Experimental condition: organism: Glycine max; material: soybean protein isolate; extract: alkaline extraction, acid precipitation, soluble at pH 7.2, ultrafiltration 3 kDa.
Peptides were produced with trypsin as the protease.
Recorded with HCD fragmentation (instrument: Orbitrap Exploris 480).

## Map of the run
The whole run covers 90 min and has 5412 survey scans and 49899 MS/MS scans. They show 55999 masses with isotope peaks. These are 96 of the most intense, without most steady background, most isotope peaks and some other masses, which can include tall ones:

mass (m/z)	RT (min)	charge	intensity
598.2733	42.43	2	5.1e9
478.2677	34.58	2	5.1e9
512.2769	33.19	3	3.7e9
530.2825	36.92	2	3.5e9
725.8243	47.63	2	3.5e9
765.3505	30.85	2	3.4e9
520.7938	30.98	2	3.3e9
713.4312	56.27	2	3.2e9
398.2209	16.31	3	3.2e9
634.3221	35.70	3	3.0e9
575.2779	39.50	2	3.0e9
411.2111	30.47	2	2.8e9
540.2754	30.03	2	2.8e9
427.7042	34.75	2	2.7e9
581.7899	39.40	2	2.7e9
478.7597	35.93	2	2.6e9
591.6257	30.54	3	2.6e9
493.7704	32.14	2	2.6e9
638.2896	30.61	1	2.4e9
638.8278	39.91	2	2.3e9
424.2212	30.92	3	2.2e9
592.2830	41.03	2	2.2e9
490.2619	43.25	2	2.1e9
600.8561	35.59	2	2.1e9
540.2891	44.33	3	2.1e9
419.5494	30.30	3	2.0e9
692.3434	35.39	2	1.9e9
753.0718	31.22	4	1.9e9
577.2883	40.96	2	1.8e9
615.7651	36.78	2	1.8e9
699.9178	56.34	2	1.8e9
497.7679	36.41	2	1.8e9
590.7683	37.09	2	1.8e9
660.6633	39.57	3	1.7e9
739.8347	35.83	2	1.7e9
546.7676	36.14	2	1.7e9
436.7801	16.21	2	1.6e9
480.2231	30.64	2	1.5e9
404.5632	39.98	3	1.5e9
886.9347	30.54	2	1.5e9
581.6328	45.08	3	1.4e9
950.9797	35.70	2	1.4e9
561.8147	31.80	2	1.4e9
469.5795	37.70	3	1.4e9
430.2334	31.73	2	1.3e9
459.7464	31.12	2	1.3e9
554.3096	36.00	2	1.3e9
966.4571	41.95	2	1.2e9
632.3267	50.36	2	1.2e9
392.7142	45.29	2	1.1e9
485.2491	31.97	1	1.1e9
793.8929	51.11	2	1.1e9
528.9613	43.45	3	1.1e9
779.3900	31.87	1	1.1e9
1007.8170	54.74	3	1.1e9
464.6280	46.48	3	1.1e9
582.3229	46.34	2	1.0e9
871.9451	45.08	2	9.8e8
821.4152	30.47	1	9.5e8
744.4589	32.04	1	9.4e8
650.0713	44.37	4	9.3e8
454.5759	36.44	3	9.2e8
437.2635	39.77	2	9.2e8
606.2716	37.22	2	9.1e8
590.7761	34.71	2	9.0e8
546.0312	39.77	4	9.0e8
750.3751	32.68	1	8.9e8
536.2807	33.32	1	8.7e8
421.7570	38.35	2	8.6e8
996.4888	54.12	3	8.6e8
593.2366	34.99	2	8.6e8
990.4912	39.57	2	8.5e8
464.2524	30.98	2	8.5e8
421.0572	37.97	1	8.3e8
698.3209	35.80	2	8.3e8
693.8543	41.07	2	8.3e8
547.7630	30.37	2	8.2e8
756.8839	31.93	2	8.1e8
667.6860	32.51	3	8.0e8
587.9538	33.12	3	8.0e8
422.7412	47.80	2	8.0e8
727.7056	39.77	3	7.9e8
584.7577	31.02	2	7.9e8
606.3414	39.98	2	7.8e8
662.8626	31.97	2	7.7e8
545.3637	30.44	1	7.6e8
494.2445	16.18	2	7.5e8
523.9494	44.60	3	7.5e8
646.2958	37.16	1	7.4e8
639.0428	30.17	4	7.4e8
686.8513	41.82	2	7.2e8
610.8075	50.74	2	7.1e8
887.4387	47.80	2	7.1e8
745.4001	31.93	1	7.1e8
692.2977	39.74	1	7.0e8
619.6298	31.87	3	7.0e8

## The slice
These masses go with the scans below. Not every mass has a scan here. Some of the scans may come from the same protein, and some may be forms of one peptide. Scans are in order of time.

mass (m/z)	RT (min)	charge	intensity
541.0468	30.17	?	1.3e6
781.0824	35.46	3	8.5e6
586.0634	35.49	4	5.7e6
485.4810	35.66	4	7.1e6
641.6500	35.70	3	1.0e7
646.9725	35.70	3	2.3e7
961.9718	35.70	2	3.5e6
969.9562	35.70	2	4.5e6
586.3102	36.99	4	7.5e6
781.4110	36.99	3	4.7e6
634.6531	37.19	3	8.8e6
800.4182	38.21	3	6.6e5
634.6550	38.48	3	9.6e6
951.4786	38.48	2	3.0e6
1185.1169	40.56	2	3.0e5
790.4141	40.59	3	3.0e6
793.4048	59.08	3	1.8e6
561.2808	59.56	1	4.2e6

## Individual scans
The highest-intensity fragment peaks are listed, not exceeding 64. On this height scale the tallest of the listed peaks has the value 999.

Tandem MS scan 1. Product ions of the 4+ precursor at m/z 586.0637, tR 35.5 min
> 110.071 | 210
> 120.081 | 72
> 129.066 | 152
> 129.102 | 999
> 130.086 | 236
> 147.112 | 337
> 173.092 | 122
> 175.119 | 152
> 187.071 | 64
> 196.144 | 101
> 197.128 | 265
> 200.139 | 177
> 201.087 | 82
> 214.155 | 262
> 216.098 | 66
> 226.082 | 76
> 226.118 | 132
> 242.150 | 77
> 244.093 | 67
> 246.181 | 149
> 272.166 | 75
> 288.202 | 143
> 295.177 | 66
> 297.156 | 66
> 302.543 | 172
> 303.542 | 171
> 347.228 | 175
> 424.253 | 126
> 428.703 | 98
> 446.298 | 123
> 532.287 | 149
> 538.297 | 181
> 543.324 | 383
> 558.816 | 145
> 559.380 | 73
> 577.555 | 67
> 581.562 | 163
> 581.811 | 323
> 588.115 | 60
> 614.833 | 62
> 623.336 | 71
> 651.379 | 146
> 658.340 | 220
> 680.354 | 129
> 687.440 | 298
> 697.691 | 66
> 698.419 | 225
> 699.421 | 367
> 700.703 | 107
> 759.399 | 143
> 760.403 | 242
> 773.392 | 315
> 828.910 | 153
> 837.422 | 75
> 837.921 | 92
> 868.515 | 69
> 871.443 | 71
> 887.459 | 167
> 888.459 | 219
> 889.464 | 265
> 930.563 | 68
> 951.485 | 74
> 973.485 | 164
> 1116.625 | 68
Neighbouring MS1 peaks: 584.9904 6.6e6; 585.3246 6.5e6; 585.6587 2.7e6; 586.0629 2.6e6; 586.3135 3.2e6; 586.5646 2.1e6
ID: QIAKNLQGENEGEDKGAIVTVK, confident, 99%
Explained peaks:
* 147.112 = y1
* 246.181 = y2
* 347.228 = y3
* 446.298 = y4
* 559.380 = y5
* 687.440 = y7
* 930.563 = y9
* 1116.625 = y11
* 558.816 = y11^2
* 623.336 = y12^2
* 680.354 = y13^2
* 773.392 = y15^2
* 837.422 = y16^2
* 700.703 = y20^3
* 242.150 = b2
* 129.102 = y1-18
* 130.086 = y1-17
* 828.910 = y16-17^2
* 295.177 = b3-18
* 424.253 = b4-17
* 538.297 = b5-17
* 651.379 = b6-17
* 214.155 = a2
* 581.562 = parent-18^4
* 581.811 = parent-17^4
* 837.921 = y16^2+i
Likely co-fragmented peptide: KIIGATNPAQSEPGTIR (3+, m/z 584.99): y1 175.119, y2 288.202, y5 543.324, b7 698.419, y7 759.399, y8 887.459

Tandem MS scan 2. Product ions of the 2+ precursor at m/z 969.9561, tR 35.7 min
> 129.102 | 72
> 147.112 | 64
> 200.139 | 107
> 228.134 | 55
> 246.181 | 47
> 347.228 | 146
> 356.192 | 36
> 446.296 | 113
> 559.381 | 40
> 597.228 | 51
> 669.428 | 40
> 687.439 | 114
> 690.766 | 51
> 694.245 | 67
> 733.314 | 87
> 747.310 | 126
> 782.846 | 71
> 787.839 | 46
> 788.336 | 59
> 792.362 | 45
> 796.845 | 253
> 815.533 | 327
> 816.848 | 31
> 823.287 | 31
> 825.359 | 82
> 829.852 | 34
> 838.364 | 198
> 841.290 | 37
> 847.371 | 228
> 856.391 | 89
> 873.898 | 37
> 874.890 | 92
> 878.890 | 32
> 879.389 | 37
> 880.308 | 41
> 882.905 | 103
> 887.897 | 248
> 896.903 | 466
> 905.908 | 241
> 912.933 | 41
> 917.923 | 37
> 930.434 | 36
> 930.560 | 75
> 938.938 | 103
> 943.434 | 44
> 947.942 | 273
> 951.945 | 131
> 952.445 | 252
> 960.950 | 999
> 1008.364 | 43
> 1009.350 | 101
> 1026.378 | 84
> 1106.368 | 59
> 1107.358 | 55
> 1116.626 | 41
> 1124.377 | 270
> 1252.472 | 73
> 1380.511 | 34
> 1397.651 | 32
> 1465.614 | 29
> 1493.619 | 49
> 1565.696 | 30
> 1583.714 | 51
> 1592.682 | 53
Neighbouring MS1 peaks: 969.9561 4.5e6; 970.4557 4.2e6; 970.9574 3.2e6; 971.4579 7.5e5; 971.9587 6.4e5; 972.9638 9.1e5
Against scan 1, the neutral mass is about 402.33 Da lighter. The peaks in common include that scan's y1, y2, y3, y4, y5, y7, y9 and y11.
ID: NLQGENEGEDKGAIVTVK plus a calcium ion in place of two protons (+37.947 Da), site not determined, probable, 90%
Explained peaks:
* 147.112 = y1
* 246.181 = y2
* 347.228 = y3
* 446.296 = y4
* 559.381 = y5
* 687.439 = y7
* 815.533 = y8
* 930.560 = y9
* 1116.626 = y11
* 1583.714 = y15
* 792.362 = y15^2
* 856.391 = y16^2
* 912.933 = y17^2
* 228.134 = b2
* 356.192 = b3
* 694.245 = b6
* 823.287 = b7
* 880.308 = b8
* 1009.350 = b9
* 1124.377 = b10
* 1252.472 = b11
* 690.766 = b13^2
* 1493.619 = b14
* 747.310 = b14^2
* 1592.682 = b15
* 796.845 = b15^2
* 847.371 = b16^2
* 896.903 = b17^2
* 129.102 = y1-18
* 669.428 = y7-18
* 1565.696 = y15-18
* 1106.368 = b10-18
* 1107.358 = b10-17
* 787.839 = b15-18^2
* 788.336 = b15-17^2
* 838.364 = b16-18^2
* 887.897 = b17-18^2
* 200.139 = a2
* 1465.614 = a14
* 960.950 = parent-18^2

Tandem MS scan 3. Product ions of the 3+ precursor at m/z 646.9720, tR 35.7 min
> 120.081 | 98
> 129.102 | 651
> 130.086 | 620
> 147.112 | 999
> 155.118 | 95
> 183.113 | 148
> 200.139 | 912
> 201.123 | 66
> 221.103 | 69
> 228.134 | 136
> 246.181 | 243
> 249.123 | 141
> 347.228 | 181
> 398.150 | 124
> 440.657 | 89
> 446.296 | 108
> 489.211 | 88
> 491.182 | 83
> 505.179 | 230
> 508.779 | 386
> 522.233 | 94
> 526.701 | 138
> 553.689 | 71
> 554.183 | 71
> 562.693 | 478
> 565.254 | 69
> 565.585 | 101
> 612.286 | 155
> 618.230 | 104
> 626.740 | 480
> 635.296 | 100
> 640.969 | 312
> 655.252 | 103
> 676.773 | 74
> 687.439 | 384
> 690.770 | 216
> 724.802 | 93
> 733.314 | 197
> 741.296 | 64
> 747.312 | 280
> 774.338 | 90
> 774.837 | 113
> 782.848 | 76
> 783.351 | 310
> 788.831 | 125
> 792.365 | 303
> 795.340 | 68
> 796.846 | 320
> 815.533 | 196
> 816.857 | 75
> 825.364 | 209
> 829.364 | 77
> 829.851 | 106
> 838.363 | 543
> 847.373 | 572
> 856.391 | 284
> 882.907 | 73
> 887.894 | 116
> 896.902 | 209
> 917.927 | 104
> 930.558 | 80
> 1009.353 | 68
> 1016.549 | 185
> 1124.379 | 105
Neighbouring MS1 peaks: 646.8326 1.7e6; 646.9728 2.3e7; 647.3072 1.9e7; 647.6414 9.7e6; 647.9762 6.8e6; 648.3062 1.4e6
Same neutral mass as scan 2, at another charge and at about the same time. Shared peaks include that scan's y2, y3, y4, y7, y8, y9, y15^2 and y16^2.
ID: NLQGENEGEDKGAIVTVK plus a calcium ion in place of two protons (+37.947 Da), site not determined, probable, 90%
Explained peaks:
* 147.112 = y1
* 246.181 = y2
* 347.228 = y3
* 446.296 = y4
* 687.439 = y7
* 815.533 = y8
* 930.558 = y9
* 792.365 = y15^2
* 856.391 = y16^2
* 228.134 = b2
* 1009.353 = b9
* 1124.379 = b10
* 626.740 = b11^2
* 655.252 = b12^2
* 690.770 = b13^2
* 747.312 = b14^2
* 796.846 = b15^2
* 847.373 = b16^2
* 896.902 = b17^2
* 129.102 = y1-18
* 130.086 = y1-17
* 783.351 = y15-18^2
* 618.230 = b11-17^2
* 838.363 = b16-18^2
* 887.894 = b17-18^2
* 200.139 = a2
* 640.969 = parent-18^3
* 183.113 = internal-VT-18
* 201.123 = internal-VT

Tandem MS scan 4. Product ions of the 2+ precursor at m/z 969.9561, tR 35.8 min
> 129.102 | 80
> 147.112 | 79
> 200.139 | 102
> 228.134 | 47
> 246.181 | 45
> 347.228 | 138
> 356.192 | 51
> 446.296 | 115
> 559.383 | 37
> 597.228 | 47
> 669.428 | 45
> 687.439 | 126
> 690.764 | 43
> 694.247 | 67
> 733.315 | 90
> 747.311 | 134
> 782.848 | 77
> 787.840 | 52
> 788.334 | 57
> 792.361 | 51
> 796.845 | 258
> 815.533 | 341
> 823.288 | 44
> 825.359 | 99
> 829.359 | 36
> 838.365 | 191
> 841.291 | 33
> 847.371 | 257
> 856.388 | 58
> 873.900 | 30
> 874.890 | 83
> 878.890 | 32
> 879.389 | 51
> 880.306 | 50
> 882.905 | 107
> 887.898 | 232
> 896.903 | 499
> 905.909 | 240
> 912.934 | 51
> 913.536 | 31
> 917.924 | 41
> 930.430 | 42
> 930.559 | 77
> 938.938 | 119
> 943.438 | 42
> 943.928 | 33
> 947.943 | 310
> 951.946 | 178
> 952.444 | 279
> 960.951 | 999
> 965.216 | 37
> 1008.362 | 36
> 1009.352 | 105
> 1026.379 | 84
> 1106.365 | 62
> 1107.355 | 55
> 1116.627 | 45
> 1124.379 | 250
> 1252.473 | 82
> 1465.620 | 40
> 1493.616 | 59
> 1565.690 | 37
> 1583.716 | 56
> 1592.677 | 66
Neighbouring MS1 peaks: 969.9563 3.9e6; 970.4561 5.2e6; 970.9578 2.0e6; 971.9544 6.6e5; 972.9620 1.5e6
Same precursor as scan 2 and at about the same time. Shared peaks include that scan's y7, y8, y9, y11, y15, y15^2, y16^2 and y17^2.
ID: NLQGENEGEDKGAIVTVK + a calcium ion in place of two protons (+37.947 Da) (site open), probable, 90%
Explained peaks:
* 147.112 = y1
* 246.181 = y2
* 347.228 = y3
* 446.296 = y4
* 559.383 = y5
* 687.439 = y7
* 815.533 = y8
* 930.559 = y9
* 1116.627 = y11
* 1583.716 = y15
* 792.361 = y15^2
* 856.388 = y16^2
* 912.934 = y17^2
* 228.134 = b2
* 356.192 = b3
* 694.247 = b6
* 823.288 = b7
* 880.306 = b8
* 1009.352 = b9
* 1124.379 = b10
* 1252.473 = b11
* 690.764 = b13^2
* 1493.616 = b14
* 747.311 = b14^2
* 1592.677 = b15
* 796.845 = b15^2
* 847.371 = b16^2
* 896.903 = b17^2
* 129.102 = y1-18
* 669.428 = y7-18
* 913.536 = y9-17
* 1106.365 = b10-18
* 1107.355 = b10-17
* 787.840 = b15-18^2
* 788.334 = b15-17^2
* 838.365 = b16-18^2
* 887.898 = b17-18^2
* 200.139 = a2
* 1465.620 = a14
* 960.951 = parent-18^2

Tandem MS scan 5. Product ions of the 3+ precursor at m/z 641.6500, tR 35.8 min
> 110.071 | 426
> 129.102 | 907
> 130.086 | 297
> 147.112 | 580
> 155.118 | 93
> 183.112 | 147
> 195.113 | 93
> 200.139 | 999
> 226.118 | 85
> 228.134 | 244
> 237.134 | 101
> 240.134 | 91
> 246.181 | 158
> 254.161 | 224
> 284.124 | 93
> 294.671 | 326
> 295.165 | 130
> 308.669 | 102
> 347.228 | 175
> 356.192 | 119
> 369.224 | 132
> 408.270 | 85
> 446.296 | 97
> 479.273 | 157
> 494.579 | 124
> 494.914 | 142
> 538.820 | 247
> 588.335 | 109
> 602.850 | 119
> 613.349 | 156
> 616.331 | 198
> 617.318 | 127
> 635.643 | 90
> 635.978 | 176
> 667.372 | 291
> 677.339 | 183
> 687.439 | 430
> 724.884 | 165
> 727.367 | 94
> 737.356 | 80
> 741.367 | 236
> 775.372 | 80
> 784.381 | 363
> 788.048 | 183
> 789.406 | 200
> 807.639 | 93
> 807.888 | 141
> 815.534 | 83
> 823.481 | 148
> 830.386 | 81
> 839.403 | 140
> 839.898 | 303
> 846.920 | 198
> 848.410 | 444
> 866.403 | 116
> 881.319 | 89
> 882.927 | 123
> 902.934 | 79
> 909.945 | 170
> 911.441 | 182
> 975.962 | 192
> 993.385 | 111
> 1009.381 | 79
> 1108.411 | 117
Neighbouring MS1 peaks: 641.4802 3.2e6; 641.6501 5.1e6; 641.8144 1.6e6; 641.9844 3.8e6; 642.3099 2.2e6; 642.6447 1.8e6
Against scan 3, this peptide measures about 15.97 Da lighter. The peaks in common include scan 3's b2, y1, y2, y3, y4, y7 and y8. Shifted by that mass, divided by the ion's charge: scan 3's b9 to 993.385, b10 to 1108.411, y15^2 to 784.381, y16^2 to 848.410.
ID: NLQGENEGEDKGAIVTVK and a sodium ion in place of a proton (+21.982 Da), position not fixed by the fragments, probable, 90%
Explained peaks:
* 147.112 = y1
* 246.181 = y2
* 347.228 = y3
* 446.296 = y4
* 687.439 = y7
* 815.534 = y8
* 408.270 = y8^2
* 784.381 = y15^2
* 848.410 = y16^2
* 228.134 = b2
* 356.192 = b3
* 993.385 = b9
* 1108.411 = b10
* 129.102 = y1-18
* 130.086 = y1-17
* 775.372 = y15-18^2
* 839.898 = y16-17^2
* 830.386 = b16-18^2
* 200.139 = a2
* 635.643 = parent-18^3
* 635.978 = parent-17^3

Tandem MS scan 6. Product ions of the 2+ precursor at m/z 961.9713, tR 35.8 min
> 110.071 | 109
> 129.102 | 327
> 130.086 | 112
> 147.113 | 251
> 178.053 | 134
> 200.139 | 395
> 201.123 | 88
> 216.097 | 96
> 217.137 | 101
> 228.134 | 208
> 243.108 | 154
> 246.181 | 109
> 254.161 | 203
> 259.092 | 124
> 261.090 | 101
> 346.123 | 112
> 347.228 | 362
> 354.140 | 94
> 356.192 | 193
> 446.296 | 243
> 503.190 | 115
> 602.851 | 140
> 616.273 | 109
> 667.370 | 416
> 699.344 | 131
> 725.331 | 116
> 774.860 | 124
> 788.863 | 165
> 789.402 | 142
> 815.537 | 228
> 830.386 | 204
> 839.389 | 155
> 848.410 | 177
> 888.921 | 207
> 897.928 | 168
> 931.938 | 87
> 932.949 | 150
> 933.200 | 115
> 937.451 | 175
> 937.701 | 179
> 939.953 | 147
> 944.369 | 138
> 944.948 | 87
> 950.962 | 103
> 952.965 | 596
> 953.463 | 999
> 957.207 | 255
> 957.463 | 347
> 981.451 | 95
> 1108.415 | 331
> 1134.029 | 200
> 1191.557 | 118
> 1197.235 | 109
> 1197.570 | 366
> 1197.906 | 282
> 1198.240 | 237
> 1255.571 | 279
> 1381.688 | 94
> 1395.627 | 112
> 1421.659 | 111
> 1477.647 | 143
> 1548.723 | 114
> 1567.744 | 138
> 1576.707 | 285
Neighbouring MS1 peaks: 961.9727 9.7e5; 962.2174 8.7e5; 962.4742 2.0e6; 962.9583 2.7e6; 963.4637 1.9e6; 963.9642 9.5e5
ID: NLQGENEGEDKGAIVTVK with a sodium ion in place of a proton (+21.982 Da) (unlocalised), possible, 40%
Explained peaks:
* 147.113 = y1
* 246.181 = y2
* 347.228 = y3
* 446.296 = y4
* 815.537 = y8
* 1381.688 = y13
* 1567.744 = y15
* 848.410 = y16^2
* 228.134 = b2
* 356.192 = b3
* 1108.415 = b10
* 1477.647 = b14
* 1576.707 = b15
* 788.863 = b15^2
* 839.389 = b16^2
* 888.921 = b17^2
* 129.102 = y1-18
* 130.086 = y1-17
* 830.386 = b16-18^2
* 200.139 = a2
* 1548.723 = a15
* 952.965 = parent-18^2
* 953.463 = parent-17^2
* 201.123 = internal-VT

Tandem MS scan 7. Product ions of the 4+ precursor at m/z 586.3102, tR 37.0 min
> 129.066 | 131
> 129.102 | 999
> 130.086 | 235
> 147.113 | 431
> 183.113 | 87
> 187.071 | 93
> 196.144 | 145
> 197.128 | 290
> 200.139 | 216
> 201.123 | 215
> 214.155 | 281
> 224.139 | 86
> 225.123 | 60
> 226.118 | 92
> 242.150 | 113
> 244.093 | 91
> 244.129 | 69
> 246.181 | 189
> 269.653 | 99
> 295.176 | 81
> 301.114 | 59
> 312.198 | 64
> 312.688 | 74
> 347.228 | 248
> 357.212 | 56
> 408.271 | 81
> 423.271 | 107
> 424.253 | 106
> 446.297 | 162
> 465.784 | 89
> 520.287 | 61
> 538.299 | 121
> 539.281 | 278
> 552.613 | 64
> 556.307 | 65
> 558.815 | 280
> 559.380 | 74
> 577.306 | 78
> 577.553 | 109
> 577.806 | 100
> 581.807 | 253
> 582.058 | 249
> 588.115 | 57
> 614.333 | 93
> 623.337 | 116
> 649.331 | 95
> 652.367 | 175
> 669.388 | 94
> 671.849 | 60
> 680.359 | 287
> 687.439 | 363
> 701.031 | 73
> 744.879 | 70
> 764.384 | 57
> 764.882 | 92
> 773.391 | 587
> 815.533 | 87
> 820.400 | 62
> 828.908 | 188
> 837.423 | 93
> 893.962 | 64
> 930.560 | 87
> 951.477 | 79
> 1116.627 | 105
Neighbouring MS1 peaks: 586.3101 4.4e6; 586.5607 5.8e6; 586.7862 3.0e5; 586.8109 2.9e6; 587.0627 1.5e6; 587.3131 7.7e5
Compared with scan 1, this peptide measures about 0.99 Da heavier. Recurring here: scan 1's y7, y9, y11, y11^2, y12^2, y13^2, y15^2 and y16^2. Shifted by that mass, divided by the ion's charge: scan 1's y20^3 to 701.031.
ID: QIAKN(deam)LQGENEGEDKGAIVTVK, confident, 98%
Explained peaks:
* 147.113 = y1
* 246.181 = y2
* 347.228 = y3
* 446.297 = y4
* 559.380 = y5
* 687.439 = y7
* 815.533 = y8
* 408.271 = y8^2
* 930.560 = y9
* 465.784 = y9^2
* 1116.627 = y11
* 558.815 = y11^2
* 623.337 = y12^2
* 680.359 = y13^2
* 744.879 = y14^2
* 773.391 = y15^2
* 837.423 = y16^2
* 893.962 = y17^2
* 951.477 = y18^2
* 701.031 = y20^3
* 242.150 = b2
* 556.307 = b5
* 669.388 = b6
* 129.102 = y1-18
* 130.086 = y1-17
* 614.333 = y12-18^2
* 671.849 = y13-17^2
* 764.384 = y15-18^2
* 764.882 = y15-17^2
* 828.908 = y16-17^2
* 224.139 = b2-18
* 225.123 = b2-17
* 295.176 = b3-18
* 423.271 = b4-18
* 424.253 = b4-17
* 538.299 = b5-18
* 539.281 = b5-17
* 269.653 = b5-18^2
* 652.367 = b6-17
* 214.155 = a2
* 581.807 = parent-18^4
* 582.058 = parent-17^4
* 129.066 = internal-GA
* 183.113 = internal-VT-18
* 187.071 = internal-GE
* 200.139 = internal-AK
* 201.123 = internal-VT
* 244.093 = internal-EN
* 244.129 = internal-KN(deam)
* 301.114 = internal-GEN
* 357.212 = internal-KN(deam)L

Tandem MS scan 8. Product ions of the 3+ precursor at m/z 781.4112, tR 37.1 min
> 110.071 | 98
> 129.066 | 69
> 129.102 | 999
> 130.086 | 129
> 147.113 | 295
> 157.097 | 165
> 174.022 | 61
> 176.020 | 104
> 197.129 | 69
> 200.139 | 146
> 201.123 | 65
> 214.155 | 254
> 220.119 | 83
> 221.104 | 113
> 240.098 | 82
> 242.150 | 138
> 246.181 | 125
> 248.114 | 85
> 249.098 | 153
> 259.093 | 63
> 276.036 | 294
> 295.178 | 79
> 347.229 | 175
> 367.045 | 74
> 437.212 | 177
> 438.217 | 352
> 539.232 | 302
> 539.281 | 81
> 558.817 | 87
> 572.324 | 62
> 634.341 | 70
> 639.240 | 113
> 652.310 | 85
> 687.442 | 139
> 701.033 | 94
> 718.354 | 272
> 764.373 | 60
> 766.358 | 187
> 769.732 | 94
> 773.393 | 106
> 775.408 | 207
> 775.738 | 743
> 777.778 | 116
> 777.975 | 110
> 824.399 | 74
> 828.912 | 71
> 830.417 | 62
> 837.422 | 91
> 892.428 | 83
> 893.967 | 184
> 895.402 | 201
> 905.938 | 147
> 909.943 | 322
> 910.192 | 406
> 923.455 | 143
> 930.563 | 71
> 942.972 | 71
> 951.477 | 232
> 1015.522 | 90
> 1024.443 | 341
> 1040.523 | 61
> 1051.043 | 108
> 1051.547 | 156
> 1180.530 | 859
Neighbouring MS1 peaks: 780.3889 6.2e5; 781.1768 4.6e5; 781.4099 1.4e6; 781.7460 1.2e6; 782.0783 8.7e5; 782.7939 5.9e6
Same neutral mass as scan 7, in a different charge state and at about the same time. Recurring here: that scan's y7, y9, y11^2, y15^2, y16^2, y17^2, y18^2 and y20^3.
ID: QIAKN(deam)LQGENEGEDKGAIVTVK, confident, 99%
Explained peaks:
* 147.113 = y1
* 246.181 = y2
* 347.229 = y3
* 687.442 = y7
* 930.563 = y9
* 558.817 = y11^2
* 773.393 = y15^2
* 837.422 = y16^2
* 893.967 = y17^2
* 951.477 = y18^2
* 1015.522 = y19^2
* 1051.043 = y20^2
* 701.033 = y20^3
* 242.150 = b2
* 892.428 = b17^2
* 129.102 = y1-18
* 130.086 = y1-17
* 828.912 = y16-17^2
* 942.972 = y18-17^2
* 295.178 = b3-18
* 539.281 = b5-17
* 1040.523 = b20-17^2
* 214.155 = a2
* 775.408 = parent-18^3
* 775.738 = parent-17^3
* 1051.547 = y20^2+i

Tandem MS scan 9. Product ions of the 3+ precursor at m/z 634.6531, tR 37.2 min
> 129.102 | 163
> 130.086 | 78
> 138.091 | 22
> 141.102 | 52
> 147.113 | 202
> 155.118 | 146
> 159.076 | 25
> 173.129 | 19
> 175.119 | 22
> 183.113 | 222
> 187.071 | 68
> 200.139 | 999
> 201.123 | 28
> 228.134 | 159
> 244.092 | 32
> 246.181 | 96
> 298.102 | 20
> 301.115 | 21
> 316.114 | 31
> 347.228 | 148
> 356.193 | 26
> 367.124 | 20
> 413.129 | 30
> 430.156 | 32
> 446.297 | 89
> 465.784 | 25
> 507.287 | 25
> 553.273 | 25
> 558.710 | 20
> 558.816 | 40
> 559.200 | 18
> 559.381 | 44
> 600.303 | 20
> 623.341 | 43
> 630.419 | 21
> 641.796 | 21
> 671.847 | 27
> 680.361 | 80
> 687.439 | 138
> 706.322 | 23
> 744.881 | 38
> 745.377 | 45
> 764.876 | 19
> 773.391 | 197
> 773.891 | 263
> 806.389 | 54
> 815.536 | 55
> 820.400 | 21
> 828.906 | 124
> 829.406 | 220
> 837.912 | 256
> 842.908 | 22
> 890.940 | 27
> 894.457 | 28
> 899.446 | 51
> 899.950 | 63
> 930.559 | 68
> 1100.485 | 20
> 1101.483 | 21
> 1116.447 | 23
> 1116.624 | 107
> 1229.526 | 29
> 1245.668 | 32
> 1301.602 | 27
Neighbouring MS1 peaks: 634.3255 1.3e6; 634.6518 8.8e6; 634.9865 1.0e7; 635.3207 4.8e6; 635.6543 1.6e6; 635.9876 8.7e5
Compared with scan 7, the neutral mass is about 440.27 Da lighter. Shared peaks include scan 7's y9, y9^2, y11, y11^2, y12^2, y13^2, y14^2 and y15^2.
ID: NLQ(deam)GENEGEDKGAIVTVK, possible, 60%; or NLQGEN(deam)EGEDKGAIVTVK, unlikely, 25%
Explained peaks, taking the likeliest candidate:
* 147.113 = y1
* 246.181 = y2
* 347.228 = y3
* 446.297 = y4
* 559.381 = y5
* 630.419 = y6
* 687.439 = y7
* 815.536 = y8
* 930.559 = y9
* 465.784 = y9^2
* 1116.624 = y11
* 558.816 = y11^2
* 1245.668 = y12
* 623.341 = y12^2
* 680.361 = y13^2
* 744.881 = y14^2
* 773.391 = y15^2
* 837.912 = y16^2
* 894.457 = y17^2
* 228.134 = b2
* 129.102 = y1-18
* 130.086 = y1-17
* 671.847 = y13-17^2
* 764.876 = y15-17^2
* 828.906 = y16-18^2
* 829.406 = y16-17^2
* 200.139 = a2
* 159.076 = internal-Q(deam)G-28
* 173.129 = internal-VT-28
* 183.113 = internal-VT-18
* 187.071 = internal-Q(deam)G
* 201.123 = internal-VT
* 244.092 = internal-EN
* 298.102 = internal-Q(deam)GE-18
* 301.115 = internal-GEN
* 316.114 = internal-Q(deam)GE
* 430.156 = internal-Q(deam)GEN
* 745.377 = y14^2+i
* 773.891 = y15^2+i

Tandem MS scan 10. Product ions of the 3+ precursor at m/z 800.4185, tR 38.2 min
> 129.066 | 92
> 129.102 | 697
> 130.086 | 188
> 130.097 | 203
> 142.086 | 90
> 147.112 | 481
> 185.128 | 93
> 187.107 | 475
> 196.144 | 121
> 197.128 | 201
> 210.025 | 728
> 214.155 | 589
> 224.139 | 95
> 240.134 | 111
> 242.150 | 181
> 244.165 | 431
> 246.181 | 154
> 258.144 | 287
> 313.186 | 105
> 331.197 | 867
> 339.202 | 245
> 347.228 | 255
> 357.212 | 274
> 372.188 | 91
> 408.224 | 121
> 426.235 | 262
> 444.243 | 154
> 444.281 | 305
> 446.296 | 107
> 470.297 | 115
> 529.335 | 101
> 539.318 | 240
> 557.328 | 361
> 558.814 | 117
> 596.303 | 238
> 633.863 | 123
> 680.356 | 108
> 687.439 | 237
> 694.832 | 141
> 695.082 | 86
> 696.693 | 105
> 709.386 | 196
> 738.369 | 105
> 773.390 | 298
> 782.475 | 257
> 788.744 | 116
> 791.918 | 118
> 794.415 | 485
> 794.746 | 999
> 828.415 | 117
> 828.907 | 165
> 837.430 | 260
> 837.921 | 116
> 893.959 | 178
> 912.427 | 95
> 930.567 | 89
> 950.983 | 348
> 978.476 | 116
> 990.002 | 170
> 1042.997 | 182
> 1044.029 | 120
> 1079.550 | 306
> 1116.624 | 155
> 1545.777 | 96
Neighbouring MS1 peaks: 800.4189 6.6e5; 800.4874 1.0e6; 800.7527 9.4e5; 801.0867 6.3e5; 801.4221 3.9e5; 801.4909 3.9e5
Compared with scan 1, the neutral mass is about 58.01 Da heavier. The peaks in common include scan 1's y3, y4, y7, y9, y11, y11^2, y13^2 and y15^2.
ID: QIAK(cm)NLQGENEGEDKGAIVTVK, likely, 75%
Explained peaks:
* 147.112 = y1
* 246.181 = y2
* 347.228 = y3
* 446.296 = y4
* 687.439 = y7
* 930.567 = y9
* 1116.624 = y11
* 558.814 = y11^2
* 680.356 = y13^2
* 1545.777 = y15
* 773.390 = y15^2
* 893.959 = y17^2
* 950.983 = y18^2
* 1044.029 = y19^2
* 1079.550 = y20^2
* 242.150 = b2
* 313.186 = b3
* 129.102 = y1-18
* 130.086 = y1-17
* 828.415 = y16-18^2
* 828.907 = y16-17^2
* 224.139 = b2-18
* 596.303 = b5-17
* 709.386 = b6-17
* 912.427 = b17-17^2
* 214.155 = a2
* 794.415 = parent-18^3
* 794.746 = parent-17^3
* 129.066 = internal-GA
* 185.128 = internal-IA
* 258.144 = internal-AK(cm)
* 372.188 = internal-AK(cm)N

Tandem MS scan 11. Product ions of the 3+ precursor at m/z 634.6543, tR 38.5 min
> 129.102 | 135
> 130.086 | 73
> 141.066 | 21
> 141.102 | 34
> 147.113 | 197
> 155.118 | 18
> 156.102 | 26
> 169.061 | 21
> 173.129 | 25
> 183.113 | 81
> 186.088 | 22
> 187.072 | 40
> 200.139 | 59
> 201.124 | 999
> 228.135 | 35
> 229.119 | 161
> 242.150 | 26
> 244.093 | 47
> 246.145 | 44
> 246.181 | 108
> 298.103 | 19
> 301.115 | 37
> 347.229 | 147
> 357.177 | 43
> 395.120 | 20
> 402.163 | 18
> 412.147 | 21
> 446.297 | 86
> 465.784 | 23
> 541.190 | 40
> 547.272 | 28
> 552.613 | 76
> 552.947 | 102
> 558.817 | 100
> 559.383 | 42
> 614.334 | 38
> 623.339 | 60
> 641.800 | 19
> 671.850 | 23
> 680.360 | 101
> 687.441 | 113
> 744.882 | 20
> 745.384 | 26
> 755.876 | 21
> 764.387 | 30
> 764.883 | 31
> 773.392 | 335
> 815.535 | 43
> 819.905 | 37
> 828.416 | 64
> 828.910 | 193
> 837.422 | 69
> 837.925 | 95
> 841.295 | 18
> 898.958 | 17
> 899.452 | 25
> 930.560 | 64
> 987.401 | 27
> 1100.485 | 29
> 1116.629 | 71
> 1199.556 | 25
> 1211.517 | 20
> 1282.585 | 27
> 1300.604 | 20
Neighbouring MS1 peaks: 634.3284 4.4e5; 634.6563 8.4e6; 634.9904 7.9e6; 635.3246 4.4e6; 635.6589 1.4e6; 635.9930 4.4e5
Against scan 7, the neutral mass is about 440.27 Da lighter. Shared peaks include scan 7's y9^2, y11, y11^2, y12^2, y13^2, y14^2, y15^2 and y16^2. Shifted by that mass: scan 7's b6 to 229.119 (b2 here).
ID: N(deam)LQGENEGEDKGAIVTVK, confident, 98%
Explained peaks:
* 147.113 = y1
* 246.181 = y2
* 347.229 = y3
* 446.297 = y4
* 559.383 = y5
* 687.441 = y7
* 815.535 = y8
* 930.560 = y9
* 465.784 = y9^2
* 1116.629 = y11
* 558.817 = y11^2
* 623.339 = y12^2
* 680.360 = y13^2
* 744.882 = y14^2
* 773.392 = y15^2
* 837.422 = y16^2
* 229.119 = b2
* 357.177 = b3
* 129.102 = y1-18
* 130.086 = y1-17
* 614.334 = y12-18^2
* 671.850 = y13-17^2
* 764.387 = y15-18^2
* 764.883 = y15-17^2
* 828.416 = y16-18^2
* 828.910 = y16-17^2
* 201.124 = a2
* 169.061 = internal-GE-18
* 186.088 = internal-QG
* 187.072 = internal-GE
* 242.150 = internal-LQ
* 244.093 = internal-EN
* 301.115 = internal-GEN
* 745.384 = y14^2+i
* 837.925 = y16^2+i

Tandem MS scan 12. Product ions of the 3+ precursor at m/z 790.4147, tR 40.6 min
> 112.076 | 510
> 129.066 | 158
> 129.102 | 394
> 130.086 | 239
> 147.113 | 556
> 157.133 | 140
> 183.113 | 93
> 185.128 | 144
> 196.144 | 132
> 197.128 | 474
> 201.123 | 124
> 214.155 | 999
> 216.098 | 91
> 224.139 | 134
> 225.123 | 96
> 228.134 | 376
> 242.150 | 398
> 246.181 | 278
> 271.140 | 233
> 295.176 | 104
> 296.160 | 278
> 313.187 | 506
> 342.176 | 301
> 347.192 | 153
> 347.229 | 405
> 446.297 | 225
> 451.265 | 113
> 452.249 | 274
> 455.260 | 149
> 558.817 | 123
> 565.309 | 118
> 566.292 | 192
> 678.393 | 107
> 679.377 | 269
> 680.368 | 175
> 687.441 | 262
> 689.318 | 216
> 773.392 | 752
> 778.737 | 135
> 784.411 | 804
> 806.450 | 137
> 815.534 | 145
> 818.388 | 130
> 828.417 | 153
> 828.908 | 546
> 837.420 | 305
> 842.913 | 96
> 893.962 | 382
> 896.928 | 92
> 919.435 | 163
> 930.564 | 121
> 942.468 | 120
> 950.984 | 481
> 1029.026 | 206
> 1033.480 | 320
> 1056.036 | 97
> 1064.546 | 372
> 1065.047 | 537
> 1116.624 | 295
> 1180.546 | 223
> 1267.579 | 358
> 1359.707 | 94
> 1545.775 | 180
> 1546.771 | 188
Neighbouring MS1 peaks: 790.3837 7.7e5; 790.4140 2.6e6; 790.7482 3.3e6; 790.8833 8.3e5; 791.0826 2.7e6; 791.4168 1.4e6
Against scan 1, this peptide measures about 28.00 Da heavier. Shared peaks include scan 1's y3, y4, y7, y9, y11, y11^2, y15^2 and y16^2.
ID: QIAK(fo)NLQGENEGEDKGAIVTVK, probable, 90%
Explained peaks:
* 147.113 = y1
* 246.181 = y2
* 347.229 = y3
* 446.297 = y4
* 687.441 = y7
* 815.534 = y8
* 930.564 = y9
* 1116.624 = y11
* 558.817 = y11^2
* 1359.707 = y13
* 1545.775 = y15
* 773.392 = y15^2
* 837.420 = y16^2
* 893.962 = y17^2
* 950.984 = y18^2
* 1029.026 = y19^2
* 1064.546 = y20^2
* 242.150 = b2
* 313.187 = b3
* 129.102 = y1-18
* 130.086 = y1-17
* 828.417 = y16-18^2
* 828.908 = y16-17^2
* 942.468 = y18-17^2
* 1056.036 = y20-17^2
* 224.139 = b2-18
* 225.123 = b2-17
* 295.176 = b3-18
* 296.160 = b3-17
* 451.265 = b4-18
* 452.249 = b4-17
* 565.309 = b5-18
* 566.292 = b5-17
* 678.393 = b6-18
* 679.377 = b6-17
* 806.450 = b7-18
* 896.928 = b17-18^2
* 214.155 = a2
* 784.411 = parent-18^3
* 129.066 = internal-GA
* 157.133 = internal-IA-28
* 183.113 = internal-VT-18
* 185.128 = internal-IA
* 201.123 = internal-VT
* 228.134 = internal-AK(fo)
* 271.140 = internal-K(fo)N
* 342.176 = internal-AK(fo)N
* 455.260 = internal-IAK(fo)N
* 1065.047 = y20^2+i
* 1546.771 = y15+i

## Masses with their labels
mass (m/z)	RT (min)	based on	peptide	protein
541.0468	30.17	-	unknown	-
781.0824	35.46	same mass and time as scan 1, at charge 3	QIAKNLQGENEGEDKGAIVTVK	GY1
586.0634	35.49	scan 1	QIAKNLQGENEGEDKGAIVTVK	GY1
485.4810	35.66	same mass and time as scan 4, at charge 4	NLQGENEGEDKGAIVTVK, carrying a calcium ion in place of two protons (+37.947 Da) at an undetermined site	GY1
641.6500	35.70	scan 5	NLQGENEGEDKGAIVTVK, carrying a sodium ion in place of a proton (+21.982 Da) at an undetermined site	GY1
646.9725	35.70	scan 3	NLQGENEGEDKGAIVTVK, carrying a calcium ion in place of two protons (+37.947 Da) at an undetermined site	GY1
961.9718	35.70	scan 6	NLQGENEGEDKGAIVTVK with a sodium ion in place of a proton (+21.982 Da); the site is not settled (only a guess)	GY1, if the peptide is right
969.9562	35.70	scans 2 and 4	NLQGENEGEDKGAIVTVK plus a calcium ion in place of two protons (+37.947 Da), site not determined	GY1
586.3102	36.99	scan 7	QIAKN(deam)LQGENEGEDKGAIVTVK	GY1
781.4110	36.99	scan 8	QIAKN(deam)LQGENEGEDKGAIVTVK	GY1
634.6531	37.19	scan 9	NLQ(deam)GENEGEDKGAIVTVK (site uncertain)	GY1
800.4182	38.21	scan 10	QIAK(cm)NLQGENEGEDKGAIVTVK (uncertain)	GY1, if the peptide is right
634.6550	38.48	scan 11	N(deam)LQGENEGEDKGAIVTVK	GY1
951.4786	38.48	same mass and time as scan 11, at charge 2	N(deam)LQGENEGEDKGAIVTVK	GY1
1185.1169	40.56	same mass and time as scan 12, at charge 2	QIAK(fo)NLQGENEGEDKGAIVTVK	GY1
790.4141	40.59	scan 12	QIAK(fo)NLQGENEGEDKGAIVTVK	GY1
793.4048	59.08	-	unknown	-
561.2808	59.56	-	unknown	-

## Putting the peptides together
- Scans 1, 2, 3, 4, 5, 7, 8, 9, 11 and 12: 2 peptides of Glycinin G1 (GY1, P04776). These scans cover residues 238-259 of its 495 residues. Scans 6 and 10 may belong here too.